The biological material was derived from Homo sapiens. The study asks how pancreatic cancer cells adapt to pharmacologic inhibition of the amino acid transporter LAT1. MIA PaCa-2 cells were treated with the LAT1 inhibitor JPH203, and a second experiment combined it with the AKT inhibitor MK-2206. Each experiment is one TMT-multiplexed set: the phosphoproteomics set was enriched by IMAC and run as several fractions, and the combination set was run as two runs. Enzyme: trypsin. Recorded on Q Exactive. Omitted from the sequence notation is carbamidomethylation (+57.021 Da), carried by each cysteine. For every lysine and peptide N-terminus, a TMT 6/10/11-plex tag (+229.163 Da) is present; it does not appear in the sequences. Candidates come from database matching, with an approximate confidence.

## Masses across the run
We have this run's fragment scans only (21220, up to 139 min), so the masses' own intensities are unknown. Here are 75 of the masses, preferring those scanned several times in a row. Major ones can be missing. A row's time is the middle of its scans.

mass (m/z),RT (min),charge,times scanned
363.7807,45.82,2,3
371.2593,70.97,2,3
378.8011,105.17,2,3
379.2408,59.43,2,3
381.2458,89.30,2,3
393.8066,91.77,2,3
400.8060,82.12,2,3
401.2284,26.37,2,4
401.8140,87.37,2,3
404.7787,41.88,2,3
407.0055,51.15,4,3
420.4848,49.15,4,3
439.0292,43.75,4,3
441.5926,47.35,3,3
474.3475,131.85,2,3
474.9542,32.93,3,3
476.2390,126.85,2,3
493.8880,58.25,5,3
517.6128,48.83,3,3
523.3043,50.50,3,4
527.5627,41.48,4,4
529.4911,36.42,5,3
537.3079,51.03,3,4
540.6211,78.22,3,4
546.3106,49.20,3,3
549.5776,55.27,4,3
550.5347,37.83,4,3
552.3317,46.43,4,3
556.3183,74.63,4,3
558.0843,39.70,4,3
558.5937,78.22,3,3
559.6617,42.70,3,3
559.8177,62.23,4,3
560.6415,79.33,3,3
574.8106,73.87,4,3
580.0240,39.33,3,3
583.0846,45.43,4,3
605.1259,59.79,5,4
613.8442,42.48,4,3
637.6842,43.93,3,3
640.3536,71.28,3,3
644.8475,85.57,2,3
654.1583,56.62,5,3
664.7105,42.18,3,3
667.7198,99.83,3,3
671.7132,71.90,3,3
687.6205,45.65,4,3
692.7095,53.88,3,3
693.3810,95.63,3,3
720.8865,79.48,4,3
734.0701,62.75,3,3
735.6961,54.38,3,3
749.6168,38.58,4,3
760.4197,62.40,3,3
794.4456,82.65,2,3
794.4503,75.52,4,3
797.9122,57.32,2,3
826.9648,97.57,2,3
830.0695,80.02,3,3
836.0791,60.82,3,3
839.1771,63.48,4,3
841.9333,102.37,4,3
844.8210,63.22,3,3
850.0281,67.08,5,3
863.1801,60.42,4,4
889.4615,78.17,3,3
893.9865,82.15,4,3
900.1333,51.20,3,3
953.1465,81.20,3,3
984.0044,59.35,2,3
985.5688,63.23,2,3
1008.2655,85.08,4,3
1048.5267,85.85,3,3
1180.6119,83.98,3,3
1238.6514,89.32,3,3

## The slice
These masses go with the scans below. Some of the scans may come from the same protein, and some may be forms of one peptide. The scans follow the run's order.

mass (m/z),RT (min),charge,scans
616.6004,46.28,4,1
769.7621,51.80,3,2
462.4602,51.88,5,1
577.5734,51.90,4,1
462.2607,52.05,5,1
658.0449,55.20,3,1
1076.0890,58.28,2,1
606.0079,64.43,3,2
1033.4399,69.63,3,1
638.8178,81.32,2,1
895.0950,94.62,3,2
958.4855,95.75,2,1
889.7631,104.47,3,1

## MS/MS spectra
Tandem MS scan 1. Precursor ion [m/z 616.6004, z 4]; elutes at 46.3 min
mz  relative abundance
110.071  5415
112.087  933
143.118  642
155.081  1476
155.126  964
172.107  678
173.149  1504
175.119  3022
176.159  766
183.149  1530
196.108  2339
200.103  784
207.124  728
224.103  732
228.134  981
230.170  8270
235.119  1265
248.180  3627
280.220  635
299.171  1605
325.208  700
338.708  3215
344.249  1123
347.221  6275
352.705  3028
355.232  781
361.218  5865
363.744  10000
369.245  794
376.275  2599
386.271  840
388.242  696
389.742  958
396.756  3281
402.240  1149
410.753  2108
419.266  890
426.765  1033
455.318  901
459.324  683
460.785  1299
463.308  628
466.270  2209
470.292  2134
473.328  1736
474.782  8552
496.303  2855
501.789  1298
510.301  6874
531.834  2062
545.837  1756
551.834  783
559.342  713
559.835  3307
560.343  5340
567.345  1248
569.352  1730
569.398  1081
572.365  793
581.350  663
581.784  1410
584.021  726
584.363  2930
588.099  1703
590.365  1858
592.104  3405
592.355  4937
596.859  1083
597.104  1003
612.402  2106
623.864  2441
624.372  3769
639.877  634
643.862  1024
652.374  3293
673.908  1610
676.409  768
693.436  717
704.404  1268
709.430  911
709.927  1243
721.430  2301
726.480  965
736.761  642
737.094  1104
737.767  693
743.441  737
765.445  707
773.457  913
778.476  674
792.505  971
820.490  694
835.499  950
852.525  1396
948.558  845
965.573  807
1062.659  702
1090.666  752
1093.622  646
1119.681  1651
Candidates, best first: {"RTPHVQAVQGPLGS[+79.9663]PPKR": "firm, 99%"}
Annotation: 363.74 -> y4^2+, 474.78 -> b6^2+, 230.17 -> intact tag, 510.30 -> b7^2+, 361.22 -> b4^2+, 110.07 -> imm. H, 560.34 -> y9-98^2+, 592.36 -> p-98^4+ isotope, 624.37 -> y10-98^2+, 592.10 -> p-98^4+, 559.84 -> b8^2+, 652.37 -> b10^2+, 352.71 -> b4-17^2+, 175.12 -> y1, 623.86 -> b9^2+, 721.43 -> b4, 466.27 -> b6-17^2+, 470.29 -> b2-17, 410.75 -> b5^2+, 612.40 -> y3-17, 531.83 -> y8-98^2+, 1119.68 -> y9-98, 673.91 -> y11-98^2+, 299.17 -> int VQA, 155.08 -> int GP, 852.53 -> y6-98, 501.79 -> b7-17^2+, 704.40 -> b4-17, 235.12 -> int PH, 567.35 -> b3-17, 709.93 -> y12-98^2+ isotope, 402.24 -> b5-17^2+, 426.77 -> y6-98^2+, 643.86 -> b10-17^2+, 228.13 -> int VQ, 792.51 -> a5, 726.48 -> y4, 112.09 -> imm. R-17, 773.46 -> y13-98^2+, 709.43 -> y12-98^2+, 455.32 -> int PK, 948.56 -> b6, 386.27 -> b1, 200.10 -> int QA, 355.23 -> y4-17^2+, 207.12 -> int PH-28, 693.44 -> a4, 1062.66 -> y8-98, 820.49 -> b5, 459.32 -> a2, 172.11 -> int QA-28

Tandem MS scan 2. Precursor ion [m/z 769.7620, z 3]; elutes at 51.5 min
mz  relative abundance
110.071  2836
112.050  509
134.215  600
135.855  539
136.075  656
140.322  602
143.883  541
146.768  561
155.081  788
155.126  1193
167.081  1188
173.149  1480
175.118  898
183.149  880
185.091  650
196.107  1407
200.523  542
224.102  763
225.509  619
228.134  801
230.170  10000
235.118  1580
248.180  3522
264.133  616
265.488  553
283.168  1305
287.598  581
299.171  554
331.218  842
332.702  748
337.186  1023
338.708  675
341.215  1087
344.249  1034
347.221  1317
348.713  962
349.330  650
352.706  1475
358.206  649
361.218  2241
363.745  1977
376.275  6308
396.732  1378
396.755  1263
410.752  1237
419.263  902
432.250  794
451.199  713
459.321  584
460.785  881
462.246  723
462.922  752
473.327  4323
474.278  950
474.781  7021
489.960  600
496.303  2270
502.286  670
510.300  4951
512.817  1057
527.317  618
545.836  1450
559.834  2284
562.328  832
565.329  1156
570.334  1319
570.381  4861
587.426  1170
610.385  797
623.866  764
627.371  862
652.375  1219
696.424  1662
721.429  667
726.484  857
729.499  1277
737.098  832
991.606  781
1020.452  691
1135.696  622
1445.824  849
Against scan 1, this peptide measures about 156.11 Da lighter. The peaks in common include scan 1's b4, b4^2+, b5^2+, b6^2+, b7^2+, b8^2+, b9^2+ and b10^2+. Moved by the same mass: that scan's y4 to 570.38 (y3 here).
Candidates, best first: {"RTPHVQAVQGPLGS[+79.9663]PPK": "firm, 99%"}
Annotation: 230.17 -> intact tag, 474.78 -> b6^2+, 376.28 -> y1, 510.30 -> b7^2+, 570.38 -> y3, 473.33 -> y2, 110.07 -> imm. H, 559.83 -> b8^2+, 361.22 -> b4^2+, 696.42 -> y5-98, 352.71 -> b4-17^2+, 410.75 -> b5^2+, 652.38 -> b10^2+, 348.71 -> y5-98^2+, 737.10 -> p-98^3+, 623.87 -> b9^2+, 462.25 -> int PHVQ, 721.43 -> b4, 459.32 -> a2, 299.17 -> int VQA

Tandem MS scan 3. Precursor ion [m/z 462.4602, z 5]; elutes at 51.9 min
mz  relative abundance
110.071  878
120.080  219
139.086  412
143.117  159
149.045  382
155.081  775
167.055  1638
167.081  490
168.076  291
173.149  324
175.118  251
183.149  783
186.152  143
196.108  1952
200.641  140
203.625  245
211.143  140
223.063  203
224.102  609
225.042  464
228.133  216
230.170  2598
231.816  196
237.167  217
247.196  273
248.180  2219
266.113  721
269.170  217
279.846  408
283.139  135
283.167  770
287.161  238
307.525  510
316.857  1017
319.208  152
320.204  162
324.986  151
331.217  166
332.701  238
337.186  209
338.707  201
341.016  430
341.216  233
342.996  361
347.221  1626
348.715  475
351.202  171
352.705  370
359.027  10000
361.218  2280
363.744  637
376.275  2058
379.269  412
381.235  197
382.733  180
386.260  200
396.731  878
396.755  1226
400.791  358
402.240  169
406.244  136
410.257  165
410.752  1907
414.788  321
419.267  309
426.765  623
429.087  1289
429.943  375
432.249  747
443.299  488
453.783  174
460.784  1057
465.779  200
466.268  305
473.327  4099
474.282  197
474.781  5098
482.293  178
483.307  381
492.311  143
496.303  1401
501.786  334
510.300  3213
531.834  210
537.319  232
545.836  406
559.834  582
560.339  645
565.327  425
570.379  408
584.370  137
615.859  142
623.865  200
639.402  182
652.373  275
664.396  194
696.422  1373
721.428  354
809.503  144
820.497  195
Candidates, best first: {"RTPHVQAVQGPLGS[+79.9663]PPK picked at isotope +1": "firm, 99%"}
Annotation: 474.78 -> b6^2+, 473.33 -> y2, 510.30 -> b7^2+, 230.17 -> intact tag, 361.22 -> b4^2+, 376.28 -> y1, 410.75 -> b5^2+, 696.42 -> y5-98, 316.86 -> b6^3+, 110.07 -> imm. H, 560.34 -> b8^2+ isotope, 559.83 -> b8^2+, 348.72 -> y5-98^2+, 570.38 -> y3, 352.71 -> b4-17^2+, 721.43 -> b4, 501.79 -> b7-17^2+, 466.27 -> b6-17^2+, 652.37 -> b10^2+, 237.17 -> y2^2+, 623.87 -> b9^2+, 465.78 -> b6-18^2+, 820.50 -> b5, 639.40 -> y4-98, 482.29 -> y8-98^2+, 453.78 -> y7-98^2+, 402.24 -> b5-17^2+, 320.20 -> y4-98^2+, 809.50 -> y6-98, 584.37 -> b3, 283.14 -> int QGP

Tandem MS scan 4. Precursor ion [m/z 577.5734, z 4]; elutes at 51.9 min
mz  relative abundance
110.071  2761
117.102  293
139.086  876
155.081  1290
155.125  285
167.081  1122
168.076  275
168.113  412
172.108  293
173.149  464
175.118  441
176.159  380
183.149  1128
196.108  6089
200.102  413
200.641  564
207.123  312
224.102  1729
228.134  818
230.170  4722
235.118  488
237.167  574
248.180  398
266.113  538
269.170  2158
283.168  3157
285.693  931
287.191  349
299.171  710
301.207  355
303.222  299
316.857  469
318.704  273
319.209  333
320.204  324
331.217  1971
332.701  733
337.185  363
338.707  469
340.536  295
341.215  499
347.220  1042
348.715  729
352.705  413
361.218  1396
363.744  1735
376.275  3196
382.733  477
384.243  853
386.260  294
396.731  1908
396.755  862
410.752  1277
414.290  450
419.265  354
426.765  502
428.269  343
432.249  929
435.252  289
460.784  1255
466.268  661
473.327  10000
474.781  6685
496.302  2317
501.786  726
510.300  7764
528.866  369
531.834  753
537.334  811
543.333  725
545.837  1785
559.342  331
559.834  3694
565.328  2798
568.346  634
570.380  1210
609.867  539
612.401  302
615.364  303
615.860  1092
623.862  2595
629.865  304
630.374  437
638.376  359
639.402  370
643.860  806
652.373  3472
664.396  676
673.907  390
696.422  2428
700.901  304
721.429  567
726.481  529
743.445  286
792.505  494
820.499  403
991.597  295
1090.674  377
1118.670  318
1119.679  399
Same neutral mass as scan 2, at another charge and at about the same time. The peaks in common include that scan's b6^2+, b7^2+, b8^2+, b9^2+, b10^2+, y1, y2 and y3.
Candidates, best first: {"RTPHVQAVQGPLGS[+79.9663]PPK": "firm, 98%"}
Annotation: 473.33 -> y2, 510.30 -> b7^2+, 474.78 -> b6^2+, 230.17 -> intact tag, 559.83 -> b8^2+, 652.37 -> b10^2+, 376.28 -> y1, 110.07 -> imm. H, 623.86 -> b9^2+, 696.42 -> y5-98, 361.22 -> b4^2+, 155.08 -> int GP, 410.75 -> b5^2+, 570.38 -> y3, 285.69 -> y3^2+, 228.13 -> int VQ, 643.86 -> b10-17^2+, 348.72 -> y5-98^2+, 501.79 -> b7-17^2+, 299.17 -> int VQA, 466.27 -> b6-17^2+, 237.17 -> y2^2+, 721.43 -> b4, 792.51 -> a5, 235.12 -> int PH, 316.86 -> b6^3+, 352.71 -> b4-17^2+, 200.10 -> int QA, 820.50 -> b5, 1119.68 -> b8 isotope, 639.40 -> y4-98, 320.20 -> y4-98^2+, 1118.67 -> b8, 207.12 -> int PH-28, 700.90 -> b11^2+, 340.54 -> b7^3+, 172.11 -> int QA-28, 435.25 -> b10^3+

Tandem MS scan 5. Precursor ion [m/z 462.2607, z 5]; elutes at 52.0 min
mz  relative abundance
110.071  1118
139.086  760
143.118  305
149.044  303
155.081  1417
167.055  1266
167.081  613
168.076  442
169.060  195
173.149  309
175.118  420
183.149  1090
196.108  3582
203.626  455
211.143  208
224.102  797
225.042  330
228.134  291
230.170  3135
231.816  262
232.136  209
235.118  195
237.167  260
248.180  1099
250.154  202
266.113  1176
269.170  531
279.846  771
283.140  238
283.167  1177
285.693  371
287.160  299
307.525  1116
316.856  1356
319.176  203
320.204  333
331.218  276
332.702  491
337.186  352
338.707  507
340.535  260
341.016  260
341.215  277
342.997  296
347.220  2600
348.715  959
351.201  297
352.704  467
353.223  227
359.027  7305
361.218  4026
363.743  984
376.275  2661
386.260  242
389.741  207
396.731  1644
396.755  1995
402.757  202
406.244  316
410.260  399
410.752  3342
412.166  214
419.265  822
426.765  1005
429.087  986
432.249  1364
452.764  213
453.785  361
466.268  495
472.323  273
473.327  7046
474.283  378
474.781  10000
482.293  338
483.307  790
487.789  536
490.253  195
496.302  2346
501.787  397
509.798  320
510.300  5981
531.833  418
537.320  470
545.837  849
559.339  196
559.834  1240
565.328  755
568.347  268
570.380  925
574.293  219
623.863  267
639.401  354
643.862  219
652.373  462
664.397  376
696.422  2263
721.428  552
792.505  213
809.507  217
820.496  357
Same neutral mass as scan 4, at another charge and at about the same time. Recurring here: scan 4's b8^2+, b9^2+, b10^2+, y1, y2, y2^2+, y3 and y3^2+.
Candidates, best first: {"RTPHVQAVQGPLGS[+79.9663]PPK": "firm, 99%"}
Annotation: 474.78 -> b6^2+, 473.33 -> y2, 510.30 -> b7^2+, 361.22 -> b4^2+, 410.75 -> b5^2+, 230.17 -> intact tag, 376.28 -> y1, 696.42 -> y5-98, 155.08 -> int GP, 316.86 -> b6^3+, 559.83 -> b8^2+, 110.07 -> imm. H, 183.15 -> int PL-28, 348.72 -> y5-98^2+, 570.38 -> y3, 721.43 -> b4, 466.27 -> b6-17^2+, 352.70 -> b4-17^2+, 652.37 -> b10^2+, 501.79 -> b7-17^2+, 285.69 -> y3^2+, 453.79 -> y7-98^2+, 820.50 -> b5, 639.40 -> y4-98, 482.29 -> y8-98^2+, 320.20 -> y4-98^2+, 228.13 -> int VQ, 623.86 -> b9^2+, 237.17 -> y2^2+, 340.54 -> b7^3+, 283.14 -> int QGP, 643.86 -> b10-17^2+, 809.51 -> y6-98, 792.51 -> a5, 211.14 -> int PL, 235.12 -> int PH

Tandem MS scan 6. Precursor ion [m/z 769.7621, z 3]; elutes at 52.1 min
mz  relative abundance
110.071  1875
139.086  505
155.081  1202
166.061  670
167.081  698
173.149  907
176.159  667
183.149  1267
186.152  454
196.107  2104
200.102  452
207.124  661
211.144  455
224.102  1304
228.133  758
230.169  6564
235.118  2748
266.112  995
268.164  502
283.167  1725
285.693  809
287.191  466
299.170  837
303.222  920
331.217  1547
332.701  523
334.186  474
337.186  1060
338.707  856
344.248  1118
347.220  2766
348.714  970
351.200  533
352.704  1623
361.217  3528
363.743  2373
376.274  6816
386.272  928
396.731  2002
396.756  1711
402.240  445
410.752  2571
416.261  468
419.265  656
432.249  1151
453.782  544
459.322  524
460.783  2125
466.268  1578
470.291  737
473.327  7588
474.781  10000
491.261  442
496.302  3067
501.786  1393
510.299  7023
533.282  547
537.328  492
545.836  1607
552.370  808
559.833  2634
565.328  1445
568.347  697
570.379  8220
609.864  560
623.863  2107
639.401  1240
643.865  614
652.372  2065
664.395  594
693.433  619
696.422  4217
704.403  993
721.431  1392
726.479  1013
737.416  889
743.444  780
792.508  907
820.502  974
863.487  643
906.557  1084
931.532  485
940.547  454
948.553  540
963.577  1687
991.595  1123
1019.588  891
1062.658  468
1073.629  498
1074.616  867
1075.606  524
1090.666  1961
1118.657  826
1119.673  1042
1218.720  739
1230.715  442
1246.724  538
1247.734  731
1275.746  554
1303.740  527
The same neutral mass as scan 4, at another charge and at about the same time. Recurring here: that scan's b8, b8^2+, b9^2+, b10^2+, y1, y2, y3 and y3^2+.
Candidates, best first: {"RTPHVQAVQGPLGS[+79.9663]PPK": "firm, 99%"}
Annotation: 474.78 -> b6^2+, 570.38 -> y3, 473.33 -> y2, 510.30 -> b7^2+, 376.27 -> y1, 230.17 -> intact tag, 696.42 -> y5-98, 361.22 -> b4^2+, 235.12 -> int PH, 559.83 -> b8^2+, 410.75 -> b5^2+, 623.86 -> b9^2+, 652.37 -> b10^2+, 1090.67 -> a8, 110.07 -> imm. H, 963.58 -> y8-98, 352.70 -> b4-17^2+, 466.27 -> b6-17^2+, 501.79 -> b7-17^2+, 721.43 -> b4, 183.15 -> int PL-28, 639.40 -> y4-98, 155.08 -> int GP, 991.60 -> a7, 906.56 -> y7-98, 704.40 -> b4-17, 820.50 -> b5, 348.71 -> y5-98^2+, 386.27 -> b1, 1019.59 -> b7, 299.17 -> int VQA, 1118.66 -> b8, 285.69 -> y3^2+, 552.37 -> y3-18, 228.13 -> int VQ, 1218.72 -> a9, 470.29 -> b2-17, 1247.73 -> b9 isotope, 207.12 -> int PH-28, 693.43 -> a4, 643.87 -> b10-17^2+, 1275.75 -> a10, 533.28 -> int PHVQA, 453.78 -> y7-98^2+, 948.55 -> b6, 1246.72 -> b9, 1303.74 -> b10, 459.32 -> a2, 268.16 -> int GPL, 931.53 -> b6-17, 334.19 -> int PHV, 211.14 -> int PL, 200.10 -> int QA, 402.24 -> b5-17^2+

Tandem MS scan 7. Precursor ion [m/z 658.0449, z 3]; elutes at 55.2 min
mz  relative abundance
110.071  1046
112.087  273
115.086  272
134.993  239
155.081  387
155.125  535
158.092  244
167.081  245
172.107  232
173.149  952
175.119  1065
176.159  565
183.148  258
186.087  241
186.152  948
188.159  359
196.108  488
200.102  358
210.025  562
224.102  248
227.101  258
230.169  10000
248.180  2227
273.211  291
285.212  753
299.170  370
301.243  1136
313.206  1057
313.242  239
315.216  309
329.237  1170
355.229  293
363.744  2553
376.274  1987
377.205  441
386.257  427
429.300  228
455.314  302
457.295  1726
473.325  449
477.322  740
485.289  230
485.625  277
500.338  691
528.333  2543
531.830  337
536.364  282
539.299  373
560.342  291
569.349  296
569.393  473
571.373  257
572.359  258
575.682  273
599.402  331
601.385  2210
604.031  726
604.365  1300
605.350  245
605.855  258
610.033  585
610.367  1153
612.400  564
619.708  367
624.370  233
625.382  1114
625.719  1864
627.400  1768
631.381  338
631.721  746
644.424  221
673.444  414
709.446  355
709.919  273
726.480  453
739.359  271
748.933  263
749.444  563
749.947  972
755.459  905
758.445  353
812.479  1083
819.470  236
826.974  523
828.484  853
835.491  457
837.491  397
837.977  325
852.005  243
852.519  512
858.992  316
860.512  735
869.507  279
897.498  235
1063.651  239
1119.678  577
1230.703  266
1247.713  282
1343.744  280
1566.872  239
Against scan 1, this peptide measures about 491.26 Da lighter. Recurring here: scan 1's y1, y4 and y4^2+. Moved by the same mass: that scan's b5 to 329.24 (b1 here), b6 to 457.30 (b2 here).
Candidates, best first: {"VQAVQGPLGS[+79.9663]PPKR": "firm, 99%"}
Annotation: 230.17 -> intact tag, 363.74 -> y4^2+, 528.33 -> b3, 625.72 -> p-98^3+ isotope, 627.40 -> b4, 457.30 -> b2, 329.24 -> b1, 301.24 -> a1, 625.38 -> p-98^3+, 812.48 -> b6, 175.12 -> y1, 755.46 -> b5, 500.34 -> a3, 1119.68 -> y9-98, 612.40 -> y3-17, 852.52 -> y6-98, 726.48 -> y4, 299.17 -> int QAV, 709.45 -> y4-17, 531.83 -> y8-98^2+, 599.40 -> a4, 315.22 -> y3^2+, 355.23 -> y4-17^2+, 560.34 -> y9-98^2+, 112.09 -> imm. R-17, 158.09 -> y1-17, 624.37 -> y10-98^2+, 429.30 -> a2

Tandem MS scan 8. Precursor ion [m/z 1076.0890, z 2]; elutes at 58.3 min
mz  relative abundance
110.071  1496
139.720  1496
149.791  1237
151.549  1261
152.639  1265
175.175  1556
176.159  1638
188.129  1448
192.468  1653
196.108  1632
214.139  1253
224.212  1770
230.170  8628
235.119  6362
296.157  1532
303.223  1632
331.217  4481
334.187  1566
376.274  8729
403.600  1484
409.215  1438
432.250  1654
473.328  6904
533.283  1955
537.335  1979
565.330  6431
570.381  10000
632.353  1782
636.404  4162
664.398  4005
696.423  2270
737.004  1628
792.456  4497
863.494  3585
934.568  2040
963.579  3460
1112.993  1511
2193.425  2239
Against scan 2, the neutral mass is about 156.10 Da lighter. The peaks in common include that scan's y1, y2 and y3. Moved by the same mass: scan 2's b4 to 565.33 (b3 here).
Candidates, best first: {"TPHVQAVQGPLGS[+79.9663]PPK": "firm, 99%"}
Annotation: 570.38 -> y3, 376.27 -> y1, 230.17 -> intact tag, 473.33 -> y2, 565.33 -> b3, 235.12 -> int PH, 792.46 -> b5, 331.22 -> b1, 636.40 -> a4, 664.40 -> b4, 863.49 -> b6, 963.58 -> y8-98, 696.42 -> y5-98, 537.34 -> a3, 533.28 -> int PHVQA, 632.35 -> int PHVQAV, 303.22 -> a1, 334.19 -> int PHV, 110.07 -> imm. H

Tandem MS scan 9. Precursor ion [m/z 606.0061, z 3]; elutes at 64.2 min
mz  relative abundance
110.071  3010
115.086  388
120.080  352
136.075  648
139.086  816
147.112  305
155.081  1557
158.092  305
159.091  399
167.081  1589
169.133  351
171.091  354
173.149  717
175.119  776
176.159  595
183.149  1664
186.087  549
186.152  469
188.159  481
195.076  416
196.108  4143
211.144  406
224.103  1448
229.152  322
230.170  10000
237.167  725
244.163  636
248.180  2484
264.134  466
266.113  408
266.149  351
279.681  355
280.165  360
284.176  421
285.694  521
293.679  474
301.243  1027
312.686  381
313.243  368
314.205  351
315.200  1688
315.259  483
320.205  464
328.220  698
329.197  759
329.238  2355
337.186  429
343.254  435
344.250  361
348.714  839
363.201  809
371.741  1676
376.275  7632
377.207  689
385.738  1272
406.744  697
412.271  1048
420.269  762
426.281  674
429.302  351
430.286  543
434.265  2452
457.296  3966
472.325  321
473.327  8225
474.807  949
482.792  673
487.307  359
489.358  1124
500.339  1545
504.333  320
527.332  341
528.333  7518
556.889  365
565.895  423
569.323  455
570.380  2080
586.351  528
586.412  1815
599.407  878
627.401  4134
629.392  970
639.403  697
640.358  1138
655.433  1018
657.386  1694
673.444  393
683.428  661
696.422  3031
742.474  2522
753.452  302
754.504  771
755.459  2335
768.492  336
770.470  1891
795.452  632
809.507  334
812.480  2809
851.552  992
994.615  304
Relative to scan 7, this peptide measures about 156.12 Da lighter. The peaks in common include that scan's b1, b2, b3, b4, b5 and b6. Moved by the same mass, divided by the ion's charge: scan 7's y4^2+ to 285.69 (y3^2+ here).
Candidates, best first: {"VQAVQGPLGS[+79.9663]PPK": "firm, 99%"}
Annotation: 230.17 -> intact tag, 473.33 -> y2, 376.28 -> y1, 528.33 -> b3, 627.40 -> b4, 457.30 -> b2, 696.42 -> y5-98, 812.48 -> b6, 329.24 -> b1, 755.46 -> b5, 570.38 -> y3, 183.15 -> int PL-28, 155.08 -> int GP, 500.34 -> a3, 301.24 -> a1, 599.41 -> a4, 348.71 -> y5-98^2+, 237.17 -> y2^2+, 639.40 -> y4-98, 795.45 -> b6-17, 186.09 -> int QG, 285.69 -> y3^2+, 320.21 -> y4-98^2+, 211.14 -> int PL, 429.30 -> a2, 809.51 -> y6-98, 158.09 -> int QG-28

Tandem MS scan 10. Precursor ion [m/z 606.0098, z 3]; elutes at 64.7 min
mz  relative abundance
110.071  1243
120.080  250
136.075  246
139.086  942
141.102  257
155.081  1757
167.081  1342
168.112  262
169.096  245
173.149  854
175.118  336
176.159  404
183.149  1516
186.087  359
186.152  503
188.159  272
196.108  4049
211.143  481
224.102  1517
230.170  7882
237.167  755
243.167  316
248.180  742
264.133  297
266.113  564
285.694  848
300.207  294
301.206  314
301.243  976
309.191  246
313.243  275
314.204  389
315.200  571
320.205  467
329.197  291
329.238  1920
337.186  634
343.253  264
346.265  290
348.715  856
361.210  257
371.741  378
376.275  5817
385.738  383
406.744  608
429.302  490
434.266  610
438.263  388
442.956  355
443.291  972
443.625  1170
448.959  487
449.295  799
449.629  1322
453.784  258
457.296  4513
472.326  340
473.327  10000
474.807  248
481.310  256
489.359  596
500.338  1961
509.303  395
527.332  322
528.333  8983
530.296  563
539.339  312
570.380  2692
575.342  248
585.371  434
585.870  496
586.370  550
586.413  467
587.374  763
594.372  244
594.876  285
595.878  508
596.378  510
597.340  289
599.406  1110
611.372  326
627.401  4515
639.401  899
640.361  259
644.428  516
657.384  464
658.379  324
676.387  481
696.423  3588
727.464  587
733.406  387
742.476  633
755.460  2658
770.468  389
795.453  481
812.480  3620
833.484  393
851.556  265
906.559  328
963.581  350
The same precursor as scan 9. Recurring here: that scan's b4, b5, b6, y1, y2, y2^2+, y3 and y3^2+.
Candidates, best first: {"VQAVQGPLGS[+79.9663]PPK": "firm, 99%"}
Annotation: 473.33 -> y2, 528.33 -> b3, 230.17 -> intact tag, 376.28 -> y1, 627.40 -> b4, 457.30 -> b2, 812.48 -> b6, 696.42 -> y5-98, 570.38 -> y3, 755.46 -> b5, 500.34 -> a3, 329.24 -> b1, 155.08 -> int GP, 183.15 -> int PL-28, 599.41 -> a4, 301.24 -> a1, 639.40 -> y4-98, 348.72 -> y5-98^2+, 285.69 -> y3^2+, 237.17 -> y2^2+, 727.46 -> a5, 429.30 -> a2, 211.14 -> int PL, 795.45 -> b6-17, 320.21 -> y4-98^2+, 186.09 -> int QG, 963.58 -> y8-98, 906.56 -> y7-98, 453.78 -> y7-98^2+

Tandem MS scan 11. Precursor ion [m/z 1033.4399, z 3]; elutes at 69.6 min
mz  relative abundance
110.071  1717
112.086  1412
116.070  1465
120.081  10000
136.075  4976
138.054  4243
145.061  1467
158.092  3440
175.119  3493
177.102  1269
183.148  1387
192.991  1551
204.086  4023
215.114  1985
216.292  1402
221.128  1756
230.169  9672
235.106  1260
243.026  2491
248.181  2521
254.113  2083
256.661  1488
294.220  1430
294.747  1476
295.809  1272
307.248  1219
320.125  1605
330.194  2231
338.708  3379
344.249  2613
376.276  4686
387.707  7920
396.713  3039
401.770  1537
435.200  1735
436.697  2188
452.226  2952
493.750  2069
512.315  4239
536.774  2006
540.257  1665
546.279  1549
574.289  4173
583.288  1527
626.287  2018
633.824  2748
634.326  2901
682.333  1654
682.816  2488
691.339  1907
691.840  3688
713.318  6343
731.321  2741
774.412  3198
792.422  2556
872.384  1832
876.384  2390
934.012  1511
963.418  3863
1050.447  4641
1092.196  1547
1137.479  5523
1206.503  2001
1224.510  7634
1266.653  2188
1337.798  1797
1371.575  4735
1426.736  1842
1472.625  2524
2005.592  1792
Candidates, best first: {"RGS[+79.9663]FDATGSGFSM[+15.9949]TFSSSSYSSSGYGR": "firm, 99%"}
Annotation: 120.08 -> imm. F, 230.17 -> intact tag, 387.71 -> b5-98^2+, 1224.51 -> y12, 713.32 -> y7, 1137.48 -> y11, 136.08 -> imm. Y, 1371.58 -> y13, 1050.45 -> y10, 512.32 -> b3-98, 574.29 -> b10-98^2+, 963.42 -> y9, 175.12 -> y1, 158.09 -> y1-17, 774.41 -> b5-98, 452.23 -> y4, 731.32 -> b12-18^2+, 1472.63 -> y14, 876.38 -> y8, 330.19 -> b4-98^2+, 436.70 -> b5^2+, 626.29 -> y6, 1206.50 -> y12-18, 215.11 -> y2-17, 691.34 -> b12-98^2+, 872.38 -> b5, 435.20 -> y4-17, 256.66 -> b3-98^2+, 145.06 -> int GS, 112.09 -> imm. R-17, 235.11 -> int FS

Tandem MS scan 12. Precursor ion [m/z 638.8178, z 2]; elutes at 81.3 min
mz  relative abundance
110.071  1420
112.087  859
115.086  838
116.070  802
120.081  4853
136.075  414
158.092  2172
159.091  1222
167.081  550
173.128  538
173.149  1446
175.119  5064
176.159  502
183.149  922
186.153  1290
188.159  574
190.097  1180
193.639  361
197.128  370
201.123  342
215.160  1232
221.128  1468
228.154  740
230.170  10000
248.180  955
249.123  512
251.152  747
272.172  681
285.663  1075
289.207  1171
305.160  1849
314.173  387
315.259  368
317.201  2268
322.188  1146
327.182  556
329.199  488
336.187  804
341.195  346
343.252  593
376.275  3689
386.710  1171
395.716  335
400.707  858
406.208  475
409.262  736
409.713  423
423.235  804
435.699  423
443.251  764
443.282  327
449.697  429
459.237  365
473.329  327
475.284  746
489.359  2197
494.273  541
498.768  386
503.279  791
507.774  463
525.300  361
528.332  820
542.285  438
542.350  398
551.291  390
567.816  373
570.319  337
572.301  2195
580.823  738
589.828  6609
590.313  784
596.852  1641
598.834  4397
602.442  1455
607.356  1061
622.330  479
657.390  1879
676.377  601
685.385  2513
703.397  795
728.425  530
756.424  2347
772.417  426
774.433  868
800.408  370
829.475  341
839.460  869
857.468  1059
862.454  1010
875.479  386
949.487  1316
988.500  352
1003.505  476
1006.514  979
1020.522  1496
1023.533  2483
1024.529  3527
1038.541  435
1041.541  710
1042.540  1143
Candidates, best first: {"SWS[+79.9663]LATFR": "firm, 99%"}
Annotation: 230.17 -> intact tag, 589.83 -> p-98^2+, 175.12 -> y1, 120.08 -> imm. F, 685.39 -> b4-98, 756.42 -> b5-98, 317.20 -> b1, 572.30 -> b3-98, 158.09 -> y1-17, 305.16 -> y2-17, 159.09 -> imm. W, 289.21 -> a1, 322.19 -> y2, 607.36 -> y5, 857.47 -> b6-98, 862.45 -> y7-98, 112.09 -> imm. R-17, 423.24 -> y3, 503.28 -> b2, 475.28 -> a2, 676.38 -> y6-98, 494.27 -> y4, 406.21 -> y3-17

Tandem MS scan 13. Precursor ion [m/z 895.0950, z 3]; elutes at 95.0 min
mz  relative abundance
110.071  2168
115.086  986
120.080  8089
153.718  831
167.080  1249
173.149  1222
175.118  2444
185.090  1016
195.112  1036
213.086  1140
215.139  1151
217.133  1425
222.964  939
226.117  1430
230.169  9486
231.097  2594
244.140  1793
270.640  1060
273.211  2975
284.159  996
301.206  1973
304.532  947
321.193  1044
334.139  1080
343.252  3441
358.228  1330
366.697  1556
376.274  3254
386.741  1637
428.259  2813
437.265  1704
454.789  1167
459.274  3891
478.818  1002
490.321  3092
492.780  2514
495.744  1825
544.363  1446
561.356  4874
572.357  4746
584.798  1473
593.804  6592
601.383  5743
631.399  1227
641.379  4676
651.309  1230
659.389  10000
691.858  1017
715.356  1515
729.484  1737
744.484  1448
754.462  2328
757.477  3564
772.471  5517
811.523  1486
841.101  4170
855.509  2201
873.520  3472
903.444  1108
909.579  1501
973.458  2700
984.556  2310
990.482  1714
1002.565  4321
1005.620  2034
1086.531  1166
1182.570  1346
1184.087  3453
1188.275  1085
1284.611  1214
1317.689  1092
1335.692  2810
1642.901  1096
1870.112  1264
Candidates, best first: {"AGTLSITEFADM[+15.9949]LSGNAGGFRS[+79.9663]R": "firm, 98%"}
Annotation: 659.39 -> b5, 230.17 -> intact tag, 120.08 -> imm. F, 772.47 -> b6, 572.36 -> b4, 641.38 -> b5-18, 1002.57 -> b8, 459.27 -> b3, 873.52 -> b7, 273.21 -> a1, 1335.69 -> b11, 231.10 -> int TE, 175.12 -> y1, 754.46 -> b6-18, 984.56 -> b8-18, 855.51 -> b7-18, 301.21 -> b1, 495.74 -> y10-98^2+, 244.14 -> y2-98, 990.48 -> y10-98, 366.70 -> y7-98^2+, 544.36 -> a4, 358.23 -> b2, 631.40 -> a5, 215.14 -> int TL, 213.09 -> int TE-18, 903.44 -> y9-98, 1317.69 -> b11-18, 334.14 -> int FAD

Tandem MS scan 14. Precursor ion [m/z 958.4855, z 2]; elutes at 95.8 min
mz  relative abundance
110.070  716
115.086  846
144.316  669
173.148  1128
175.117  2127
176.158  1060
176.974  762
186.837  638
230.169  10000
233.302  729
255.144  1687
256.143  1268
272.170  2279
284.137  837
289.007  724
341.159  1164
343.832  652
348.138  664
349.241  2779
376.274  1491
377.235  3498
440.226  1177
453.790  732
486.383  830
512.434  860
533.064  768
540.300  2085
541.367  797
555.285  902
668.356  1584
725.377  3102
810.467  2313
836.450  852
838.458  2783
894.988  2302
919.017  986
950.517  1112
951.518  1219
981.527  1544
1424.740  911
Candidates, best first: {"FYQGLPWGVS[+79.9663]SLPR": "tentative, 60%", "FYQGLPWGVSS[+79.9663]LPR": "tentative, 40%"}
Positional isomers that this scan does not fully resolve.
Annotation under the best match: 230.17 -> intact tag, 377.24 -> b1, 725.38 -> b4, 838.46 -> b5, 349.24 -> a1, 810.47 -> a5, 272.17 -> y2, 175.12 -> y1, 540.30 -> b2, 255.14 -> y2-17, 668.36 -> b3, 440.23 -> int PWGV, 341.16 -> int PWG

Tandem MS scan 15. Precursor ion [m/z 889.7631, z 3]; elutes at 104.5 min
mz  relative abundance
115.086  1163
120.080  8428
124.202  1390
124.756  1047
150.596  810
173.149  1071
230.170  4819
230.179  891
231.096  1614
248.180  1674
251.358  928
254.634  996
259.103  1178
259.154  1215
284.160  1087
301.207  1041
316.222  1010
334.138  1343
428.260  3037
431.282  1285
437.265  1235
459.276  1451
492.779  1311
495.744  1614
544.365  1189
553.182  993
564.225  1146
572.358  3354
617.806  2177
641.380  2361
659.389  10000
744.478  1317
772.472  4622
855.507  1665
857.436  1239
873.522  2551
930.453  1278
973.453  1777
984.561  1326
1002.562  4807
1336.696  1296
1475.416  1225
Relative to scan 13, this peptide measures about 16.00 Da lighter. Recurring here: that scan's b1, b3, b4, b5, b6, b7 and b8.
Candidates, best first: {"AGTLSITEFADMLSGNAGGFRS[+79.9663]R": "tentative, 50%", "AGTLSITEFADMLS[+79.9663]GNAGGFRSR": "tentative, 40%"}
Positional isomers that this scan does not fully resolve.
Annotation under the best match: 659.39 -> b5, 120.08 -> imm. F, 230.17 -> intact tag, 1002.56 -> b8, 772.47 -> b6, 572.36 -> b4, 873.52 -> b7, 641.38 -> b5-18, 617.81 -> y12-98^2+, 855.51 -> b7-18, 231.10 -> int TE, 495.74 -> y10-98^2+, 459.28 -> b3, 334.14 -> int FAD, 984.56 -> b8-18, 744.48 -> a6, 431.28 -> a3, 544.37 -> a4, 259.10 -> int SGN, 301.21 -> b1

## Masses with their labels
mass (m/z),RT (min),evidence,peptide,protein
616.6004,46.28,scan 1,RTPHVQAVQGPLGS[+79.9663]PPKR,PLEC
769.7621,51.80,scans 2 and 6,RTPHVQAVQGPLGS[+79.9663]PPK,PLEC
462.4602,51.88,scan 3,RTPHVQAVQGPLGS[+79.9663]PPK picked at isotope +1,PLEC
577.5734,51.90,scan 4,RTPHVQAVQGPLGS[+79.9663]PPK,PLEC
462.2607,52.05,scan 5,RTPHVQAVQGPLGS[+79.9663]PPK,PLEC
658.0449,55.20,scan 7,VQAVQGPLGS[+79.9663]PPKR,PLEC
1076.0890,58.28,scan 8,TPHVQAVQGPLGS[+79.9663]PPK,PLEC
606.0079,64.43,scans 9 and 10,VQAVQGPLGS[+79.9663]PPK,PLEC
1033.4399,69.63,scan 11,RGS[+79.9663]FDATGSGFSM[+15.9949]TFSSSSYSSSGYGR,PLEC
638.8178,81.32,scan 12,SWS[+79.9663]LATFR,PLEC
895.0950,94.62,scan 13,AGTLSITEFADM[+15.9949]LSGNAGGFRS[+79.9663]R,PLEC
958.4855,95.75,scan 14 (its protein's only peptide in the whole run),FYQGLPWGVS[+79.9663]SLPR (site uncertain),AMER1 (rests on one peptide)
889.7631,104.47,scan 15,AGTLSITEFADMLSGNAGGFRS[+79.9663]R (site uncertain),PLEC

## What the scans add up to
- Scans 1, 2, 3, 4, 5, 6, 7, 8, 9, 10, 11, 12, 13 and 15: 8 peptides of Plectin (PLEC, Q15149). These scans cover residues 112-129, 1045-1052, 4361-4383 and 4640-4666 of its 4684 residues.